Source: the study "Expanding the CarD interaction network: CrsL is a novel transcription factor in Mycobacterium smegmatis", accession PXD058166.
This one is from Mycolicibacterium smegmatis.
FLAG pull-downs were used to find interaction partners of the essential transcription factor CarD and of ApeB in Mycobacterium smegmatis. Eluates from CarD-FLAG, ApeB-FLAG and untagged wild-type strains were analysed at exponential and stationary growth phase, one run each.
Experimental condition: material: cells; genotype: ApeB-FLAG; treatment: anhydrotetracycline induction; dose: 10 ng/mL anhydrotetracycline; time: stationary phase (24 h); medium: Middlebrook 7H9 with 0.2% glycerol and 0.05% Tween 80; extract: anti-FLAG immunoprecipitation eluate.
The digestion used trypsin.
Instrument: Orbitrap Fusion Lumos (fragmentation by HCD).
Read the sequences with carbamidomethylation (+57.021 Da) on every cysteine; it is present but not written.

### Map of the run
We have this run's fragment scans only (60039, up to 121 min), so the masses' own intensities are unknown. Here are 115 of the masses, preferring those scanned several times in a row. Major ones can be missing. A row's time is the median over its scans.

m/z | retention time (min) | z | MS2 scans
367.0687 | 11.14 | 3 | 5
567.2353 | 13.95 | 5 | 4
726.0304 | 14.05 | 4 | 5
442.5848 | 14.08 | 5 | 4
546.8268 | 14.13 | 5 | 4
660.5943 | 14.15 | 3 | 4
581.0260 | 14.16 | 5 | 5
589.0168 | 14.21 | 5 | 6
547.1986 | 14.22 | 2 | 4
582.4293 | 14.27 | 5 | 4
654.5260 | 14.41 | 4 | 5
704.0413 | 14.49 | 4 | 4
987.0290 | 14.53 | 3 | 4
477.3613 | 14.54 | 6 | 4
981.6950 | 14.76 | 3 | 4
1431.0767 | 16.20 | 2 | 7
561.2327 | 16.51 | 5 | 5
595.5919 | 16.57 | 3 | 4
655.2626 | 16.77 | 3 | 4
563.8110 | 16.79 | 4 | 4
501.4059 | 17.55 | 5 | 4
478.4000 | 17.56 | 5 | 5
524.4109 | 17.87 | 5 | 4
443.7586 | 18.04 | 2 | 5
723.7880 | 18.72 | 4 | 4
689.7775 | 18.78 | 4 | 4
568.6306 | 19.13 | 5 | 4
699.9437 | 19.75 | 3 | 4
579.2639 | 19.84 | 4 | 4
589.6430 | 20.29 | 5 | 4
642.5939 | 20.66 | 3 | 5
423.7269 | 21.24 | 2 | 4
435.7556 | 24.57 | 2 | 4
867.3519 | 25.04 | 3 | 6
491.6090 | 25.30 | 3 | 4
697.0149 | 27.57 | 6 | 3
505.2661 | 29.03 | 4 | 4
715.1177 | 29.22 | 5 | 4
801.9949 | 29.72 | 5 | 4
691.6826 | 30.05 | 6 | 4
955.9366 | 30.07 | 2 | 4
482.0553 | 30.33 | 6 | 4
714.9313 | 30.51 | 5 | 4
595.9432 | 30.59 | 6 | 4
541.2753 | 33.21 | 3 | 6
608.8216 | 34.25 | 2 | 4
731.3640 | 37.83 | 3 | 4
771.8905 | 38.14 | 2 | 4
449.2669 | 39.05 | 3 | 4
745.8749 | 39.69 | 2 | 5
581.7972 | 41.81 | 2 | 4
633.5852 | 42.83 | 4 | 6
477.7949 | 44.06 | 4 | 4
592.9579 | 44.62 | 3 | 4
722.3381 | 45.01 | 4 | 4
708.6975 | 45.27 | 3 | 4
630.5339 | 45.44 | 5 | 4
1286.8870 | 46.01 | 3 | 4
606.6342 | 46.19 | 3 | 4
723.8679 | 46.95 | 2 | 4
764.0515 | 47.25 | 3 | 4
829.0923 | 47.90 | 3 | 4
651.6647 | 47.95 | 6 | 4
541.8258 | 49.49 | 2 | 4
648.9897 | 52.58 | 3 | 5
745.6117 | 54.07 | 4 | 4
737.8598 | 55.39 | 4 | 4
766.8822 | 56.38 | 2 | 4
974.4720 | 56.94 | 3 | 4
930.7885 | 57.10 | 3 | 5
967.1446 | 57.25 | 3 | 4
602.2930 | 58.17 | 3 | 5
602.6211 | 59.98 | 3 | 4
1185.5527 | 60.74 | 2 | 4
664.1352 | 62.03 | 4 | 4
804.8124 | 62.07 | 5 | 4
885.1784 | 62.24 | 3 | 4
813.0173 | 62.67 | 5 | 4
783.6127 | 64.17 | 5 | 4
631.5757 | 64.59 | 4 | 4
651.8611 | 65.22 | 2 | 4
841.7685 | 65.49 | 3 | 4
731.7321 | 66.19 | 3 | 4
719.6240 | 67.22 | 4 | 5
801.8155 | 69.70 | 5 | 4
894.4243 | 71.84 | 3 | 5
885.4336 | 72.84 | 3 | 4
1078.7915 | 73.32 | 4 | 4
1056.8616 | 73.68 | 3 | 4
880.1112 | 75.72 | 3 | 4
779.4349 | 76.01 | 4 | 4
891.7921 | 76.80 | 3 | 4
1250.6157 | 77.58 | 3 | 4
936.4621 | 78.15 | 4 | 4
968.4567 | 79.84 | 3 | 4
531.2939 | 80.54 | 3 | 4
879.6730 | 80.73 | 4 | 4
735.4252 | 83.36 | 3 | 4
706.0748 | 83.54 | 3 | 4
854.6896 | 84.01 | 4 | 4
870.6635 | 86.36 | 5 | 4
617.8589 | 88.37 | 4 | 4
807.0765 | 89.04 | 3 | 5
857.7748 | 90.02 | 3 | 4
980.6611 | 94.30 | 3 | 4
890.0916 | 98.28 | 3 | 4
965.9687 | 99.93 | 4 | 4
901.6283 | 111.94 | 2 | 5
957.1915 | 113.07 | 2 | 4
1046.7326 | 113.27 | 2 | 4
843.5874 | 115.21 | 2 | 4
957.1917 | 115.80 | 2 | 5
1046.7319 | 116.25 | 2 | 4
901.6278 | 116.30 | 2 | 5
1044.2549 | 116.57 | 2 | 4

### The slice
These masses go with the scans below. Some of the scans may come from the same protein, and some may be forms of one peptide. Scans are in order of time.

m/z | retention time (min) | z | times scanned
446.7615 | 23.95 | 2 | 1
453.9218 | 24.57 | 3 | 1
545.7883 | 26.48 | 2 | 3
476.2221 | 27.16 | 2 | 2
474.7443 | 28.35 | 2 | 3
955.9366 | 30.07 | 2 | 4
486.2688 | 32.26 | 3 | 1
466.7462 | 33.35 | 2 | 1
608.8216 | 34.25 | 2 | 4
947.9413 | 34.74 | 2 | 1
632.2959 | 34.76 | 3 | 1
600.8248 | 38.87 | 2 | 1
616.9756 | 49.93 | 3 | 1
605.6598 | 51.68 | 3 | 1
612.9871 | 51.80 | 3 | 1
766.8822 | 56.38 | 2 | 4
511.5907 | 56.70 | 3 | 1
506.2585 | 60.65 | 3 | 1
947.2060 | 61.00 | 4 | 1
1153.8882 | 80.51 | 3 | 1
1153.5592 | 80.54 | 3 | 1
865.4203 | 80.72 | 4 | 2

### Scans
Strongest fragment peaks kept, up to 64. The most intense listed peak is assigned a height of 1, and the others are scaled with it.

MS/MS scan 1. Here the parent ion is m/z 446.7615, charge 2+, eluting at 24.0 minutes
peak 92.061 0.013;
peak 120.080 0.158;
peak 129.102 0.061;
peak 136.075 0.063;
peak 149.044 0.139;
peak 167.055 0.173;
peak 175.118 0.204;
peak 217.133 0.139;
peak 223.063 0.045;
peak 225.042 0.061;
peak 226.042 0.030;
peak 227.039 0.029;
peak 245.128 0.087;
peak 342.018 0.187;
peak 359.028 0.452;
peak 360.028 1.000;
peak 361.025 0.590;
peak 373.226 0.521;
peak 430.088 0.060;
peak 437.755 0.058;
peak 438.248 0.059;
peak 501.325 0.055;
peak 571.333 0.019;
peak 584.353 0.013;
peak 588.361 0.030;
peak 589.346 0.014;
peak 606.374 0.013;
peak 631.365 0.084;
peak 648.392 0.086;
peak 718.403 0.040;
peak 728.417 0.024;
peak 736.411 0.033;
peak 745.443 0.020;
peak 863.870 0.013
Fragment annotation:
ion	m/z
F immonium	120.080
y1	175.118
a2	217.133
b2	245.128
y6^2	373.226
parent-H2O^2	437.755
parent-NH3^2	438.248
y4	501.325
internal-PFVAR	571.333
y5-NH3	631.365
y5	648.392
b6	718.403
y6-NH3	728.417
y6	745.443
Call: FPFVARR, favoured, 75%
Protein: Rmt2 (rmt2, Q2YHI2), if the peptide is right

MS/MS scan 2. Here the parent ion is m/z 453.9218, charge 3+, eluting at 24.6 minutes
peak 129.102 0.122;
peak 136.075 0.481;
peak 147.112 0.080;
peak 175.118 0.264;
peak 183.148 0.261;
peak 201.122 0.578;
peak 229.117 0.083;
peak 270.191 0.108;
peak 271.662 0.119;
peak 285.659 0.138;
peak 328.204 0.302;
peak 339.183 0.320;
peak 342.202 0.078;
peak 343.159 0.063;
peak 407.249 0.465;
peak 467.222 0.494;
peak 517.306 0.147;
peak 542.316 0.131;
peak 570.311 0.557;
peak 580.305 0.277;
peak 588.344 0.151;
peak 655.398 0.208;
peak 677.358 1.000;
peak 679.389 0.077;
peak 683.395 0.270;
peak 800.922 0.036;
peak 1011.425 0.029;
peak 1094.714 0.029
Fragment annotation:
ion	m/z
Y immonium	136.075
y1	175.118
b2	270.191
b4^2	285.659
y5^2	339.183
b5^2	342.202
b3	407.249
y3	467.222
a4	542.316
b4	570.311
y4	580.305
a5	655.398
y5	677.358
b5	683.395
Call: LRHYLPIYER, secure, 99%
Protein: Rmt2 (rmt2, Q2YHI2)

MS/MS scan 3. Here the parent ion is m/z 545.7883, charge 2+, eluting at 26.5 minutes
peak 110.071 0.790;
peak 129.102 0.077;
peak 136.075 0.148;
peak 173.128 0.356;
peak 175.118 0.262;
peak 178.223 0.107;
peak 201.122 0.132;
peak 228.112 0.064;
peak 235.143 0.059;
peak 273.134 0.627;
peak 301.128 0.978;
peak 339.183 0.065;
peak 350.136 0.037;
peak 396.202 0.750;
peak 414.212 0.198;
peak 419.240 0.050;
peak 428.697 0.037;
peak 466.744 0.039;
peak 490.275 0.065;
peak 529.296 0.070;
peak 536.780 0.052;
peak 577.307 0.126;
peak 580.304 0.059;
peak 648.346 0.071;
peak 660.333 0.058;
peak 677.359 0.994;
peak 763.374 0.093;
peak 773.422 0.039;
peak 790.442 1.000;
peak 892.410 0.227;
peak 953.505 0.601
Compared with scan 2, the neutral mass is about 269.18 Da lighter. Recurring here: that scan's y1, y4, y5 and y5^2. Shifted by that mass: scan 2's b4 to 301.128 (b2 here), b5 to 414.212 (b3 here).
Fragment annotation:
ion	m/z
H immonium	110.071
Y immonium	136.075
y1	175.118
a2	273.134
b2	301.128
y5^2	339.183
b3-H2O	396.202
b3	414.212
parent-H2O^2	536.780
y4	580.304
y5-NH3	660.333
y5	677.359
y6-NH3	773.422
y6	790.442
y7	953.505
Call: HYLPIYER, secure, 99%
Protein: Rmt2 (rmt2, Q2YHI2)
Probable second peptide in the scan: TVEDASAPFR (2+), giving b2 201.122, y3 419.240, y4 490.275, y5 577.307, y6 648.346, y7 763.374, y8 892.410

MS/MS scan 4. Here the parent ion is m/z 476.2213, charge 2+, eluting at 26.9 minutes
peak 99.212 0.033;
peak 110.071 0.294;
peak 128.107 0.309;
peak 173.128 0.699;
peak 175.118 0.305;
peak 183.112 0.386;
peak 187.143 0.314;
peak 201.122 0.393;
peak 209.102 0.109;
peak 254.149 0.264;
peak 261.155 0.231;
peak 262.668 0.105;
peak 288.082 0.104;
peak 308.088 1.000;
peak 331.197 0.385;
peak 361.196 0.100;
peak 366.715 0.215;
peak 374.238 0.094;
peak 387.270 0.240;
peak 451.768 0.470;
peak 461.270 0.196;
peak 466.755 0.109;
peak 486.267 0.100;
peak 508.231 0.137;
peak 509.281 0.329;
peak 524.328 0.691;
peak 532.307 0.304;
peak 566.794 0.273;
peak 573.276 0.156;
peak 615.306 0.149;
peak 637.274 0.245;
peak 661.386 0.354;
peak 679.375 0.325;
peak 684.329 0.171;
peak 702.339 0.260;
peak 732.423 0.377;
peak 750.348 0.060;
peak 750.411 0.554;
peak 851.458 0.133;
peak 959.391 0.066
Fragment annotation:
ion	m/z
y1	175.118
y2	361.196
y3	508.231
y4-CH4SO	573.276
y4	637.274
Call: GGSLEM[+15.9949]WR, probable, 90%
Protein: Rmt2 (rmt2, Q2YHI2)
Probable second peptide in the scan: VTAFASLNK (2+), giving b2 201.122, y2 261.155, y3 374.238, y4 461.270, y5 532.307, y6 679.375, y7 750.411, y8 851.458

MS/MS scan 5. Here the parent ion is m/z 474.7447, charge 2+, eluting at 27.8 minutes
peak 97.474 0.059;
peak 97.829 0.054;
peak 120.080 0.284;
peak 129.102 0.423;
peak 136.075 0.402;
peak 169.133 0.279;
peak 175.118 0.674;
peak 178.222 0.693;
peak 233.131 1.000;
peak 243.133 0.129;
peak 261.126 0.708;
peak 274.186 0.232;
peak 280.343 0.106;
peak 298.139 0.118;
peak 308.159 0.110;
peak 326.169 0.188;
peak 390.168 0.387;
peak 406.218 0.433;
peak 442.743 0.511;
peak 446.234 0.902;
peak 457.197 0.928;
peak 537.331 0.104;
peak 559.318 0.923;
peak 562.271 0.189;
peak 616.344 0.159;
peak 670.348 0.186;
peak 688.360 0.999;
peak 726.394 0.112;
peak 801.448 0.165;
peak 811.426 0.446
Fragment annotation:
ion	m/z
y1	175.118
a2	233.131
internal-LE	243.133
b2	261.126
b3-CH4SO	326.169
b3	390.168
parent-CH4SO^2	442.743
y4	446.234
y5	559.318
y6-H2O	670.348
y6	688.360
y7	801.448
Call: M[+15.9949]LEIGVDR, secure, 99%
Protein: Rmt2 (rmt2, Q2YHI2)

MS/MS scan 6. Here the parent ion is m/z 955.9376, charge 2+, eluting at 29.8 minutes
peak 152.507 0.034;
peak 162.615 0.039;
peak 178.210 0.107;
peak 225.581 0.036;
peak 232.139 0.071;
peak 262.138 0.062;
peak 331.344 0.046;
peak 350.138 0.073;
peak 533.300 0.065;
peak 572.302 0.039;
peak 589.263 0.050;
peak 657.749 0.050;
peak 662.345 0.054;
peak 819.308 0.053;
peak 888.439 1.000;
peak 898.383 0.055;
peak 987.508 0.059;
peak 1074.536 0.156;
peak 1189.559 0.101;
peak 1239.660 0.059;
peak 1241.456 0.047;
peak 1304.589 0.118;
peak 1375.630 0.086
Fragment annotation:
ion	m/z
y2	232.139
internal-TM[+15.9949]T	350.138
y5	533.300
b6-H2O	589.263
y6	662.345
b8-H2O	819.308
y8	888.439
y9	987.508
y10	1074.536
y11	1189.559
y12	1304.589
y13	1375.630
Call: SVTM[+15.9949]TADDSVPEETSIGR, secure, 99%
Protein: Rmt2 (rmt2, Q2YHI2)

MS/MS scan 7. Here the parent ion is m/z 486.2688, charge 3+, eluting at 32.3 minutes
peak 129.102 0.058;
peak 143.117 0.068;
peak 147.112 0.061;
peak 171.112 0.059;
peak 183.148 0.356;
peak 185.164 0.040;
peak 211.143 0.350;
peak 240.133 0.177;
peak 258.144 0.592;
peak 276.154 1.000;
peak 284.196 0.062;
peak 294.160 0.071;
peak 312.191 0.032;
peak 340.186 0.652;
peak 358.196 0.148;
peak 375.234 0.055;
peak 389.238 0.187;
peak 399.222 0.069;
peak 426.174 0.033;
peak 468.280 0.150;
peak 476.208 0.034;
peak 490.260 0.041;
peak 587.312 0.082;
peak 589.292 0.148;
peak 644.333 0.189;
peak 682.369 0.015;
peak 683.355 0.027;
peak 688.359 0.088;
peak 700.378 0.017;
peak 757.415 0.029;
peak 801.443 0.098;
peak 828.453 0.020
Fragment annotation:
ion	m/z
b2-NH3	240.133
y5^2	294.160
y3	375.234
y4	490.260
y5	587.312
y6	644.333
b6-H2O	682.369
b6-NH3	683.355
b6	700.378
y7	757.415
y8	828.453
Call: QKMLQALGPDLSR, probable, 90%
Protein: Rmt2 (rmt2, Q2YHI2)

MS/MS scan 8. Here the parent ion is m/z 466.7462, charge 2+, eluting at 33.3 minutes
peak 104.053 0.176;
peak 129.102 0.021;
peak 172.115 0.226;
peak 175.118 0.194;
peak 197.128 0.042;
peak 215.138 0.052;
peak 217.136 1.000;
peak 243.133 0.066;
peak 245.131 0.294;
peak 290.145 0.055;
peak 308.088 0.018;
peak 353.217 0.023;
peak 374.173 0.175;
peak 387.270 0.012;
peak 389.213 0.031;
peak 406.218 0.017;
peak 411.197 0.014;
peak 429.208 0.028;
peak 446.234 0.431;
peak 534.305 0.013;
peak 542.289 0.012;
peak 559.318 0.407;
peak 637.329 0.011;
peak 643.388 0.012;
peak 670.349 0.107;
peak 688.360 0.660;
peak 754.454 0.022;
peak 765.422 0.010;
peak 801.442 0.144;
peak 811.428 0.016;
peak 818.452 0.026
Against scan 5, the neutral mass is about 16.00 Da lighter. Recurring here: scan 5's y1, y4, y5, y6 and y7. Moved by the same mass: scan 5's b2 to 245.131, b3 to 374.173.
Fragment annotation:
ion	m/z
M immonium	104.053
y1	175.118
internal-LE-CO	215.138
a2	217.136
internal-LE	243.133
b2	245.131
y2	290.145
b3	374.173
y3	389.213
y4-NH3	429.208
y4	446.234
y5-NH3	542.289
y5	559.318
y6-H2O	670.349
y6	688.360
y7	801.442
Call: MLEIGVDR, secure, 99%
Protein: Rmt2 (rmt2, Q2YHI2)

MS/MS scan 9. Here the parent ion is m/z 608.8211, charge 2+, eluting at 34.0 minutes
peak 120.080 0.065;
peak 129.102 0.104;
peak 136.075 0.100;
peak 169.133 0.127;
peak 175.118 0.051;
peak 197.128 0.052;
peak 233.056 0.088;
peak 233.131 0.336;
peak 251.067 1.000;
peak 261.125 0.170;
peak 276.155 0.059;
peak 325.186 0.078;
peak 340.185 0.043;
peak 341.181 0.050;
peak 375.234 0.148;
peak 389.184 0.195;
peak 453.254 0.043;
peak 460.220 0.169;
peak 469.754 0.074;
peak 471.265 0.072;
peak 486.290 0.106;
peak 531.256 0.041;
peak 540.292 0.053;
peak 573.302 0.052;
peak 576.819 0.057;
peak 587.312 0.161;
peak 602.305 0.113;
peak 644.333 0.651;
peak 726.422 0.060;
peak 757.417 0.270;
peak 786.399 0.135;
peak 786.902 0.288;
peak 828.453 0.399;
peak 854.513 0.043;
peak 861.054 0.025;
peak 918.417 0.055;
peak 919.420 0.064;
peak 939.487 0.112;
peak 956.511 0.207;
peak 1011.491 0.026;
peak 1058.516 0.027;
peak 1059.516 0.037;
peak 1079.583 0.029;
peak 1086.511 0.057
Relative to scan 7, the neutral mass is about 240.16 Da lighter. Recurring here: scan 7's y3, y5, y6, y7 and y8. Moved by the same mass: that scan's b6 to 460.220 (b4 here).
Fragment annotation:
ion	m/z
y1	175.118
b2-CH4SO	197.128
a2	233.131
b2	261.125
b3-CH4SO	325.186
y3	375.234
b3	389.184
b4	460.220
y9-H2O^2	469.754
b5	573.302
parent-CH4SO^2	576.819
y5	587.312
y6	644.333
y7	757.417
y8	828.453
y9-NH3	939.487
y9	956.511
Call: M[+15.9949]LQALGPDLSR, secure, 99%
Protein: Rmt2 (rmt2, Q2YHI2)

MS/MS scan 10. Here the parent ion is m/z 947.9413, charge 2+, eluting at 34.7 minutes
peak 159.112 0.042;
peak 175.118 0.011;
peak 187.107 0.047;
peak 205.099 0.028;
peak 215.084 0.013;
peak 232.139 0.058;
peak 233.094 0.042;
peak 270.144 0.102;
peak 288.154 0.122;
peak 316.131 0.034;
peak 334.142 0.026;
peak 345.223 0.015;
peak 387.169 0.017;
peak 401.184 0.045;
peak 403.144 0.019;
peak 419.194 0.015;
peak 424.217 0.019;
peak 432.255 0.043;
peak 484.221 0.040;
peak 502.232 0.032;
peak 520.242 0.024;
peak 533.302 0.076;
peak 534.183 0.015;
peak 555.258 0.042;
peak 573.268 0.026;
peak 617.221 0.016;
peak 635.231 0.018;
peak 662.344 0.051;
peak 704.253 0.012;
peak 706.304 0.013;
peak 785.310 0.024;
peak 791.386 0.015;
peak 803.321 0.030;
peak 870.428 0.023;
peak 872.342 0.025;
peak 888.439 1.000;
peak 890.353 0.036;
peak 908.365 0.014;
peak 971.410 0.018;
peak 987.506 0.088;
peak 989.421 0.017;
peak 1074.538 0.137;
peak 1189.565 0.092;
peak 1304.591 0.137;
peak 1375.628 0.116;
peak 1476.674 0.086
Compared with scan 6, the neutral mass is about 15.99 Da lighter. The peaks in common include scan 6's y5, y6, y8, y9, y10, y11, y12 and y13.
Fragment annotation:
ion	m/z
a2	159.112
y1	175.118
b2	187.107
internal-TM-CO	205.099
internal-TM-H2O	215.084
y2	232.139
internal-TM	233.094
b3-H2O	270.144
b3	288.154
internal-TMT-H2O	316.131
internal-TMT	334.142
y3	345.223
b4-H2O	401.184
internal-TADD	403.144
b4	419.194
y4	432.255
b5-H2O	502.232
b5	520.242
y5	533.302
b6-H2O	573.268
y6	662.344
b7	706.304
y7	791.386
b8-H2O	803.321
y8-H2O	870.428
y8	888.439
b9-H2O	890.353
b9	908.365
y9	987.506
b10-H2O	989.421
y10	1074.538
y11	1189.565
y12	1304.591
y13	1375.628
y14	1476.674
Call: SVTMTADDSVPEETSIGR, secure, 99%
Protein: Rmt2 (rmt2, Q2YHI2)

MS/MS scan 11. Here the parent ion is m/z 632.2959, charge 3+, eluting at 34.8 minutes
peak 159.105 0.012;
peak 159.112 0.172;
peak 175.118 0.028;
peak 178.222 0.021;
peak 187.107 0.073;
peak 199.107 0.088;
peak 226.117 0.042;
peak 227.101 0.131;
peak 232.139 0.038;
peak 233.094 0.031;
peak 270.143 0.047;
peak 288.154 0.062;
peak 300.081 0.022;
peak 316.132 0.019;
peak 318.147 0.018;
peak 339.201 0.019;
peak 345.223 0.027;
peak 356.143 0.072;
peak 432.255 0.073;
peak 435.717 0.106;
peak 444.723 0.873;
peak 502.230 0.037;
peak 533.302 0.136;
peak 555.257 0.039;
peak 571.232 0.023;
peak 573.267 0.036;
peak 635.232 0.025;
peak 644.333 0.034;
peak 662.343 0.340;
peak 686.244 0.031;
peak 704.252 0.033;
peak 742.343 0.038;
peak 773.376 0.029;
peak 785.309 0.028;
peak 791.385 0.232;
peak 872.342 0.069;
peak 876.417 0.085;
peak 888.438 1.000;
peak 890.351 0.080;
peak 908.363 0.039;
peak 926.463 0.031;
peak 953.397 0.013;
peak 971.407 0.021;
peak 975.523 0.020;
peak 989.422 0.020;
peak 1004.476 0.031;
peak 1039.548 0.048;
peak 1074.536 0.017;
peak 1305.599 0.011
The same neutral mass as scan 10, in a different charge state and at about the same time. Shared peaks include scan 10's y2, y3, y4, y5, y6, y7, y8 and y10.
Fragment annotation:
ion	m/z
a2	159.112
y1	175.118
b2	187.107
internal-PE-CO	199.107
internal-PE	227.101
y2	232.139
internal-TM	233.094
b3-H2O	270.143
b3	288.154
y3	345.223
internal-PEE	356.143
y4	432.255
y8-H2O^2	435.717
y8^2	444.723
b5-H2O	502.230
y5	533.302
b6-H2O	573.267
y6-H2O	644.333
y6	662.343
y7-H2O	773.376
y7	791.385
y8	888.438
b9-H2O	890.351
b9	908.363
b10-H2O	989.422
y10	1074.536
Call: SVTMTADDSVPEETSIGR, secure, 99%
Protein: Rmt2 (rmt2, Q2YHI2)

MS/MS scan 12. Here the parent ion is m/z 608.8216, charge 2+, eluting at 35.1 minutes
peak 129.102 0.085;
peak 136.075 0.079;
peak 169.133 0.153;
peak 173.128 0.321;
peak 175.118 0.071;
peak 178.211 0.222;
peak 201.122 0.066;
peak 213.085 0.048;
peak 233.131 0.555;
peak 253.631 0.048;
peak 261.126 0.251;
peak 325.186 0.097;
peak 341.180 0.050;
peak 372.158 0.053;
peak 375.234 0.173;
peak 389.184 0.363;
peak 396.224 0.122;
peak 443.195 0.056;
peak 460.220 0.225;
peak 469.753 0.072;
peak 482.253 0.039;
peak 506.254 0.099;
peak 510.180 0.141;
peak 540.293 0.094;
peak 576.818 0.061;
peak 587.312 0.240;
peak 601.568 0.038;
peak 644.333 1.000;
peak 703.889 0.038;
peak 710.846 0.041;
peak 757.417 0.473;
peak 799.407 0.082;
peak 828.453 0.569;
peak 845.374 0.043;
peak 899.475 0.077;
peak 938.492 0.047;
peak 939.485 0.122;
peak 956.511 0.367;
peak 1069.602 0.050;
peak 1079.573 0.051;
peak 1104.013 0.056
Same precursor as scan 9. Recurring here: scan 9's b4, y1, y3, y5, y6, y7, y8 and y9.
Fragment annotation:
ion	m/z
internal-LS-CO	173.128
y1	175.118
internal-LS	201.122
internal-PD	213.085
a2	233.131
b2	261.126
b3-CH4SO	325.186
b3-NH3	372.158
y3	375.234
b3	389.184
b4-CH4SO	396.224
b4-NH3	443.195
b4	460.220
y9-H2O^2	469.753
parent-CH4SO^2	576.818
y5	587.312
y6	644.333
y7	757.417
y8	828.453
y9-H2O	938.492
y9-NH3	939.485
y9	956.511
y10	1069.602
Call: M[+15.9949]LQALGPDLSR, secure, 99%
Protein: Rmt2 (rmt2, Q2YHI2)

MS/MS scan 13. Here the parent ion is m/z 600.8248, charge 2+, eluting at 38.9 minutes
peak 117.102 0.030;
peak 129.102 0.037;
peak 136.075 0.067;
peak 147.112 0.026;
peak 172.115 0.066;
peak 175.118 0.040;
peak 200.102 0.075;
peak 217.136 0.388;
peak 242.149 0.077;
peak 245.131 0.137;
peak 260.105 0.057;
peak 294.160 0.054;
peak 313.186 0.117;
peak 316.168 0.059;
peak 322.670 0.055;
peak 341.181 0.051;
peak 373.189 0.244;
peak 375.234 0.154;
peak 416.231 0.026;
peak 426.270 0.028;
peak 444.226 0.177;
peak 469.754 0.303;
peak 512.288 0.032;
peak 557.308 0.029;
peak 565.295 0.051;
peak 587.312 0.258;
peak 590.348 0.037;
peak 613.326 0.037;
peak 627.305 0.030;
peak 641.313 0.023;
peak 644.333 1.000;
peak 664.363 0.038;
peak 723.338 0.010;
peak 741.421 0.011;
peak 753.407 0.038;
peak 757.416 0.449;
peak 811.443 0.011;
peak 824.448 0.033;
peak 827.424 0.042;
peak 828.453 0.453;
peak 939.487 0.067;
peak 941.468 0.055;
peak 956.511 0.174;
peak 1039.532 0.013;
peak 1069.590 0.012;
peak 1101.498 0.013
Compared with scan 9, the neutral mass is about 15.99 Da lighter. Recurring here: scan 9's y1, y3, y5, y6, y7, y8 and y9. Moved by the same mass: that scan's b2 to 245.131, b3 to 373.189, b4 to 444.226, b5 to 557.308.
Fragment annotation:
ion	m/z
y1	175.118
internal-QA	200.102
a2	217.136
internal-LQ	242.149
b2	245.131
y5^2	294.160
internal-LQA	313.186
y6^2	322.670
b3	373.189
y3	375.234
a4	416.231
internal-LQAL	426.270
b4	444.226
y9-H2O^2	469.754
b5	557.308
y5	587.312
y6-NH3	627.305
y6	644.333
y7	757.416
y8	828.453
b9	939.487
y9	956.511
y10	1069.590
Call: MLQALGPDLSR, secure, 99%
Protein: Rmt2 (rmt2, Q2YHI2)

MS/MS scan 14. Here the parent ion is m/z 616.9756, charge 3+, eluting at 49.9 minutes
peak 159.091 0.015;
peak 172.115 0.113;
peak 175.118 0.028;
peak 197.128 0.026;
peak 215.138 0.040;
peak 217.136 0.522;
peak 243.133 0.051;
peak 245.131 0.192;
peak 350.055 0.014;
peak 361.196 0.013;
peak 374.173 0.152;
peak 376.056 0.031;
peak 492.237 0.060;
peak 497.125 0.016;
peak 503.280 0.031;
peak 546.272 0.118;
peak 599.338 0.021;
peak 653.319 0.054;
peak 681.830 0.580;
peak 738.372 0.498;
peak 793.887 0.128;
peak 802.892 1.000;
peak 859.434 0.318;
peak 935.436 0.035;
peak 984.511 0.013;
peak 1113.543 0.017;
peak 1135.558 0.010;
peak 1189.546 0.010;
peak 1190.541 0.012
Relative to scan 8, this peptide measures about 916.43 Da heavier. Recurring here: that scan's b2, b3 and y1.
Fragment annotation:
ion	m/z
W immonium	159.091
y1	175.118
internal-LE-CO	215.138
a2	217.136
internal-LE	243.133
b2	245.131
y2	361.196
b3	374.173
y3	492.237
y9^2	546.272
y11^2	653.319
y12^2	681.830
y13^2	738.372
y14-H2O^2	793.887
y14^2	802.892
y15^2	859.434
y8	935.436
y10-NH3	1189.546
y10-NH3 M+1	1190.541
Call: MLEIGVDRGGSLEMWR, secure, 99%
Protein: Rmt2 (rmt2, Q2YHI2)

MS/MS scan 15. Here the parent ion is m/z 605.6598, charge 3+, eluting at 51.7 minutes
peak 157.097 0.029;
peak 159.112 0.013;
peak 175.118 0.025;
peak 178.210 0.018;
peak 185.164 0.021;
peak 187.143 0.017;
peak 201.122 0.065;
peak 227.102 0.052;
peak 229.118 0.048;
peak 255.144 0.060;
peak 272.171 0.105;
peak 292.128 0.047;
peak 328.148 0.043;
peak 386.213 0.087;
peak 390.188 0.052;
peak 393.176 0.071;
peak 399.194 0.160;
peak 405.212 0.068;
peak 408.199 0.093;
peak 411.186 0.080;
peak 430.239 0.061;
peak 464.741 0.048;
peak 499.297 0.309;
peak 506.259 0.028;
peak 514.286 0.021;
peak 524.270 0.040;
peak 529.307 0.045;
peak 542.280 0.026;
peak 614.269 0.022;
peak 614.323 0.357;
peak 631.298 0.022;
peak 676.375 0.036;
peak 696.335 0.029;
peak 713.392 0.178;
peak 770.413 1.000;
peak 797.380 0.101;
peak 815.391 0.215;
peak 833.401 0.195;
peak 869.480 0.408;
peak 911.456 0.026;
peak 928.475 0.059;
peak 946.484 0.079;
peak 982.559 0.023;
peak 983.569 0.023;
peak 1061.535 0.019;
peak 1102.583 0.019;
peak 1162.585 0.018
Fragment annotation:
ion	m/z
internal-VG	157.097
y1	175.118
internal-DI-CO	201.122
internal-PE	227.102
internal-DI	229.118
y2-NH3	255.144
y2	272.171
b2	292.128
internal-PET	328.148
y3	386.213
b3	405.212
y4	499.297
internal-PETTI	542.280
y5	614.323
y6	713.392
y7	770.413
b7-H2O	815.391
b7	833.401
y8	869.480
b8-H2O	928.475
b8	946.484
y9	982.559
y9 M+1	983.569
b10	1102.583
Call: QYLPETTIVGVDINPR, secure, 99%
Protein: Rmt2 (rmt2, Q2YHI2)

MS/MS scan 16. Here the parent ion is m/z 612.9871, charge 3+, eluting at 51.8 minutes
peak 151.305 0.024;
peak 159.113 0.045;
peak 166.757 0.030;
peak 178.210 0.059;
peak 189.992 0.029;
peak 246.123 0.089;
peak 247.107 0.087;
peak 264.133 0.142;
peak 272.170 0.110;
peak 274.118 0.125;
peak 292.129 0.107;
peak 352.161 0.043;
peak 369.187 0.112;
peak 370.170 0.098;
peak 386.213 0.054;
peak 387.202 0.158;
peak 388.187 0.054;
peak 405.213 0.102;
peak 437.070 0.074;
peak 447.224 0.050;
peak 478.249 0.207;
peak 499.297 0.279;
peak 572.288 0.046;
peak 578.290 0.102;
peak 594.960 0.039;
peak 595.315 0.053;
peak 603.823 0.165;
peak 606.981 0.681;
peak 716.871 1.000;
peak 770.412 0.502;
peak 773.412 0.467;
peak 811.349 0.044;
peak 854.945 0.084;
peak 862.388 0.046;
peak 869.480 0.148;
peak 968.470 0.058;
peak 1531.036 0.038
Compared with scan 15, the neutral mass is about 21.98 Da heavier. The peaks in common include that scan's b2, b3, y2, y3, y4, y7 and y8. Shifted by that mass: scan 15's b8 to 968.470.
Fragment annotation:
ion	m/z
a2	264.133
y2	272.170
b2-H2O	274.118
b2	292.129
y3-NH3	369.187
y3	386.213
b3-H2O	387.202
b3-NH3	388.187
b3	405.213
y13^3	478.249
y4	499.297
parent-H2O^3	606.981
y13^2	716.871
y7	770.412
y14^2	773.412
y15^2	854.945
y8	869.480
b8	968.470
Call: QYLPETTIVGVDINPR with a sodium ion in place of a proton (+21.982 Da); the site is not settled, probable, 90%
Protein: Rmt2 (rmt2, Q2YHI2)

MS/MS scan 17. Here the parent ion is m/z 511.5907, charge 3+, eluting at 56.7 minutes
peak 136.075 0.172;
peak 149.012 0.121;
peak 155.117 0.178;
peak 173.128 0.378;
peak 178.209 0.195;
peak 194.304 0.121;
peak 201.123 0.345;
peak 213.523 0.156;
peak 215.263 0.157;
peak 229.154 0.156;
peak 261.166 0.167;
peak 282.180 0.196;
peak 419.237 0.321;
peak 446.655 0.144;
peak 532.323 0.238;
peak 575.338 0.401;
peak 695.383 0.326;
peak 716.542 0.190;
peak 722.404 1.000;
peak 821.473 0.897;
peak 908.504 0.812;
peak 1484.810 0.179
Fragment annotation:
ion	m/z
Y immonium	136.075
y3	419.237
y4	532.323
y5	695.383
Call: QM[+15.9949]ISSFQYLFPR, probable, 90%
Protein: Rmt2 (rmt2, Q2YHI2)

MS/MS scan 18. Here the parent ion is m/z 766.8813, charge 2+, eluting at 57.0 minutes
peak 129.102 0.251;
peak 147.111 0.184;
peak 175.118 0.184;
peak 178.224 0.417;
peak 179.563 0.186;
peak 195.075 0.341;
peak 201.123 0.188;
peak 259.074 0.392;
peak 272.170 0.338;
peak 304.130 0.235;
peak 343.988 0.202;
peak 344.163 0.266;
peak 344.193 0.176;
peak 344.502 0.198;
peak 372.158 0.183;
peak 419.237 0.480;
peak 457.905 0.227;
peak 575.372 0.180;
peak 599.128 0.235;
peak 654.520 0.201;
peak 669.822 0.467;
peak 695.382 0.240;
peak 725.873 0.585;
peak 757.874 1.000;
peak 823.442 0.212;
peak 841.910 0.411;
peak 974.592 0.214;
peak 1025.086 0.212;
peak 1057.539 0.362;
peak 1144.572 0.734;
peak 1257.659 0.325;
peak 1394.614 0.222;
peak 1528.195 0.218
Fragment annotation:
ion	m/z
y1	175.118
internal-IS	201.123
b2-NH3	259.074
y2	272.170
b3-NH3	372.158
y3	419.237
y5	695.382
parent-H2O^2	757.874
y6	823.442
y8	1057.539
y9	1144.572
y10	1257.659
Call: QM[+15.9949]ISSFQYLFPR, secure, 99%
Protein: Rmt2 (rmt2, Q2YHI2)

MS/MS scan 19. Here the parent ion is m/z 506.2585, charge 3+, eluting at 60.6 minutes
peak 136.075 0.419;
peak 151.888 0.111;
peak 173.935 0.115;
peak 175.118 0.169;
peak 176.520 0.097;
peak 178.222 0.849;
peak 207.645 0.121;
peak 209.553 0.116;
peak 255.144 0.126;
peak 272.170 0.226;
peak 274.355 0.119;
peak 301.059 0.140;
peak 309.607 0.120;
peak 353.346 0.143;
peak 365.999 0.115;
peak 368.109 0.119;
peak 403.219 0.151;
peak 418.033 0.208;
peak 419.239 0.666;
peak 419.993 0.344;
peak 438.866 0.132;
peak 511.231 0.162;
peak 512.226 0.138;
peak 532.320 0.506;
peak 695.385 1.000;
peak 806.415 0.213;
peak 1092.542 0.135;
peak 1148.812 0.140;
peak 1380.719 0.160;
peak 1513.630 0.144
Compared with scan 18, the neutral mass is about 15.99 Da lighter. Recurring here: that scan's y1, y2, y3 and y5.
Fragment annotation:
ion	m/z
Y immonium	136.075
y1	175.118
y2-NH3	255.144
y2	272.170
y3	419.239
y4	532.320
y5	695.385
y6-NH3	806.415
Call: QMISSFQYLFPR, probable, 90%
Protein: Rmt2 (rmt2, Q2YHI2)

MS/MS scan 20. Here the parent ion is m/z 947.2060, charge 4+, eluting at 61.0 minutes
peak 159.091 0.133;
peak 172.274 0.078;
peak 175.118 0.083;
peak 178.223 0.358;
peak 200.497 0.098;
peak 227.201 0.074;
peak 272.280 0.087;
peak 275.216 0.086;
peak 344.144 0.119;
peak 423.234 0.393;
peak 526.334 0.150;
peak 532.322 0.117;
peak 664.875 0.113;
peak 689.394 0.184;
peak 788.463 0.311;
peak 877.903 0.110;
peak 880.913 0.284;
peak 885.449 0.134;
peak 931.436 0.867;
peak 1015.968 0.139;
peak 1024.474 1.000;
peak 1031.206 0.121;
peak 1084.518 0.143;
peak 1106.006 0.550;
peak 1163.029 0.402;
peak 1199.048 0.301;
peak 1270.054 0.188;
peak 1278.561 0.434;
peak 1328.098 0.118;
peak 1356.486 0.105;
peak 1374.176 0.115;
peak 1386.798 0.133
Fragment annotation:
ion	m/z
W immonium	159.091
y1	175.118
internal-VED	344.144
y3	423.234
b6	526.334
b7	689.394
b8	788.463
y14^2	880.913
y7	885.449
y15^2	931.436
y16-NH3^2	1015.968
y16^2	1024.474
y17^2	1106.006
y18^2	1163.029
y20-NH3^2	1270.054
y20^2	1278.561
y21^2	1328.098
Call: LKAGGVYVVEDVCANYWTSYRDQPESFIDFTR, probable, 90%
Protein: Rmt2 (rmt2, Q2YHI2)

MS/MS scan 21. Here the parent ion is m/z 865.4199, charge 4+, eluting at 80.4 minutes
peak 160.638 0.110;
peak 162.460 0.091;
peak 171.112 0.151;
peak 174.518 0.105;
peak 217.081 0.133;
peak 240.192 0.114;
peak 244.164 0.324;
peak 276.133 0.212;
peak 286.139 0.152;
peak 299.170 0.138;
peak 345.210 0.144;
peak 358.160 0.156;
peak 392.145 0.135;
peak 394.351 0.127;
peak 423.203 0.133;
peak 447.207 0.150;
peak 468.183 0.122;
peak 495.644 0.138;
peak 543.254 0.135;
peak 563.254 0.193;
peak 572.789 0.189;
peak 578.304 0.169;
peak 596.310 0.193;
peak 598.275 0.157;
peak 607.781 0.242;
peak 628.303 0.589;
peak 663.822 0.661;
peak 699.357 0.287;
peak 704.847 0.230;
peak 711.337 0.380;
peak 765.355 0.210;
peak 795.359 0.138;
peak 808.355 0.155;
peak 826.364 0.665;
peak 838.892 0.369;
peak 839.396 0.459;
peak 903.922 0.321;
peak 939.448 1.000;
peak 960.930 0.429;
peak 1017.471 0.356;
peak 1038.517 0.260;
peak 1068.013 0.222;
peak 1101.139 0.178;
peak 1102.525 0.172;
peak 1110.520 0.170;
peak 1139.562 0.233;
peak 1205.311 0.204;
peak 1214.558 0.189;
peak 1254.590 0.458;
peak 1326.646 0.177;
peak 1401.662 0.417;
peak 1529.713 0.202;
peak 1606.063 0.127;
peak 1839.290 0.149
Fragment annotation:
ion	m/z
b2	171.112
internal-DT	217.081
y2	244.164
internal-FGA	276.133
b3	286.139
internal-QAV	299.170
y3	345.210
internal-LDE	358.160
internal-DEF	392.145
internal-FGAF	423.203
y6-H2O	578.304
y6	596.310
b11^2	628.303
b12^2	663.822
b13-NH3^2	704.847
y7	711.337
y15^2	765.355
y8-H2O	808.355
y8	826.364
y16^2	838.892
y16^2 M+1	839.396
y9	939.448
y18^2	960.930
y19^2	1017.471
y10	1038.517
y21^2	1102.525
b10-NH3	1110.520
y11	1139.562
y12	1254.590
b12	1326.646
y13	1401.662
y15	1529.713
Call: IGDQTNTHFLQAVLDEFGAFDTVLDDGGHTPK, secure, 99%
Protein: Rmt2 (rmt2, Q2YHI2)

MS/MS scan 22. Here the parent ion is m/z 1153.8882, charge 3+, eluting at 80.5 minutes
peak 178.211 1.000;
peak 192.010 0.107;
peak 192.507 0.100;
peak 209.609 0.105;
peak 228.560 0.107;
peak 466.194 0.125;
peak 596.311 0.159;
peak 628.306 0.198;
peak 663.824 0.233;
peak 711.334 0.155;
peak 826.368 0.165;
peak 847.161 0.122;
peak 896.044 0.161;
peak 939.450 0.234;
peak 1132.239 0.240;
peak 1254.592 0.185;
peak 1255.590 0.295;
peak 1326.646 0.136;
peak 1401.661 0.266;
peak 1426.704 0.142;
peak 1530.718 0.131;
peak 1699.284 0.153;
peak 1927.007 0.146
Fragment annotation:
ion	m/z
y6	596.311
b11^2	628.306
b12^2	663.824
y7	711.334
y8	826.368
y9	939.450
y12	1254.592
b11	1255.590
b12	1326.646
y13	1401.661
Call: IGDQTNTHFLQAVLDEFGAFDTVLDDGGHTPK selected as M+1, probable, 90%
Protein: Rmt2 (rmt2, Q2YHI2)

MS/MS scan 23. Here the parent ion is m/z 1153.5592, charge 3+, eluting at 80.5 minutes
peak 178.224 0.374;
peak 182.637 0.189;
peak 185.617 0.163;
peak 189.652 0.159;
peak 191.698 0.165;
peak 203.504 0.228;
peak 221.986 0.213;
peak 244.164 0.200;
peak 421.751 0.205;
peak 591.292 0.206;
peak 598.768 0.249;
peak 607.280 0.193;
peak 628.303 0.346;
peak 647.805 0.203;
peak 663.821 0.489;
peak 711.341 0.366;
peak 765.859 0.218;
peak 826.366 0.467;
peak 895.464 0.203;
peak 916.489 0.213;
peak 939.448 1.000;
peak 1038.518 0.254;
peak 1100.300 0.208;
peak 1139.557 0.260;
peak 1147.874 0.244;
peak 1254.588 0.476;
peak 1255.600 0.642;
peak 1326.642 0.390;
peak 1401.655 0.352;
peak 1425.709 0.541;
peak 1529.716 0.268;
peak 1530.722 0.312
The same neutral mass as scan 21, in a different charge state and at about the same time. Recurring here: that scan's y7, y8, y9, y10, y11, y12, y13 and y15.
Fragment annotation:
ion	m/z
y2	244.164
b11^2	628.303
b12^2	663.821
y7	711.341
y8	826.366
y9	939.448
y10	1038.518
y11	1139.557
parent-NH3^3	1147.874
y12	1254.588
b11	1255.600
b12	1326.642
y13	1401.655
b13	1425.709
y15	1529.716
y15 M+1	1530.722
Call: IGDQTNTHFLQAVLDEFGAFDTVLDDGGHTPK, probable, 90%
Protein: Rmt2 (rmt2, Q2YHI2)

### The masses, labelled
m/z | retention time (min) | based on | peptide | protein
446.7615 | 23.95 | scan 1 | FPFVARR (uncertain) | rmt2, if the peptide is right
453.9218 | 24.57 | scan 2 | LRHYLPIYER | rmt2
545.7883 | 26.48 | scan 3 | HYLPIYER | rmt2
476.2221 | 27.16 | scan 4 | GGSLEM[+15.9949]WR | rmt2
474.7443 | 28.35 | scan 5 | M[+15.9949]LEIGVDR | rmt2
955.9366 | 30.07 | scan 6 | SVTM[+15.9949]TADDSVPEETSIGR | rmt2
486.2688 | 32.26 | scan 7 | QKMLQALGPDLSR | rmt2
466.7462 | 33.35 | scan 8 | MLEIGVDR | rmt2
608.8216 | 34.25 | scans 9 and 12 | M[+15.9949]LQALGPDLSR | rmt2
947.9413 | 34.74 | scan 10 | SVTMTADDSVPEETSIGR | rmt2
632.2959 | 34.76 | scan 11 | SVTMTADDSVPEETSIGR | rmt2
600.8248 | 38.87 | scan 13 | MLQALGPDLSR | rmt2
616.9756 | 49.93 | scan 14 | MLEIGVDRGGSLEMWR | rmt2
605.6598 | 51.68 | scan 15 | QYLPETTIVGVDINPR | rmt2
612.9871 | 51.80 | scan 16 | QYLPETTIVGVDINPR + a sodium ion in place of a proton (+21.982 Da) (site open) | rmt2
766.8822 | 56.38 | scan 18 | QM[+15.9949]ISSFQYLFPR | rmt2
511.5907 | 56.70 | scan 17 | QM[+15.9949]ISSFQYLFPR | rmt2
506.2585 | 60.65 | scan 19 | QMISSFQYLFPR | rmt2
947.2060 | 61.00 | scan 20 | LKAGGVYVVEDVCANYWTSYRDQPESFIDFTR | rmt2
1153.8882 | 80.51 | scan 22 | IGDQTNTHFLQAVLDEFGAFDTVLDDGGHTPK selected as M+1 | rmt2
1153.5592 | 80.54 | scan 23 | IGDQTNTHFLQAVLDEFGAFDTVLDDGGHTPK | rmt2
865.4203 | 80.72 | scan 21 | IGDQTNTHFLQAVLDEFGAFDTVLDDGGHTPK | rmt2

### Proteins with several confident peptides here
- Scans 2, 3, 4, 5, 6, 7, 8, 9, 10, 11, 12, 13, 14, 15, 16, 17, 18, 19, 20, 21, 22 and 23: 12 peptides of Rmt2 (rmt2, Q2YHI2). These scans cover residues 57-87, 98-107, 115-146 and 161-236 of its 302 residues. Scan 1 may belong here too.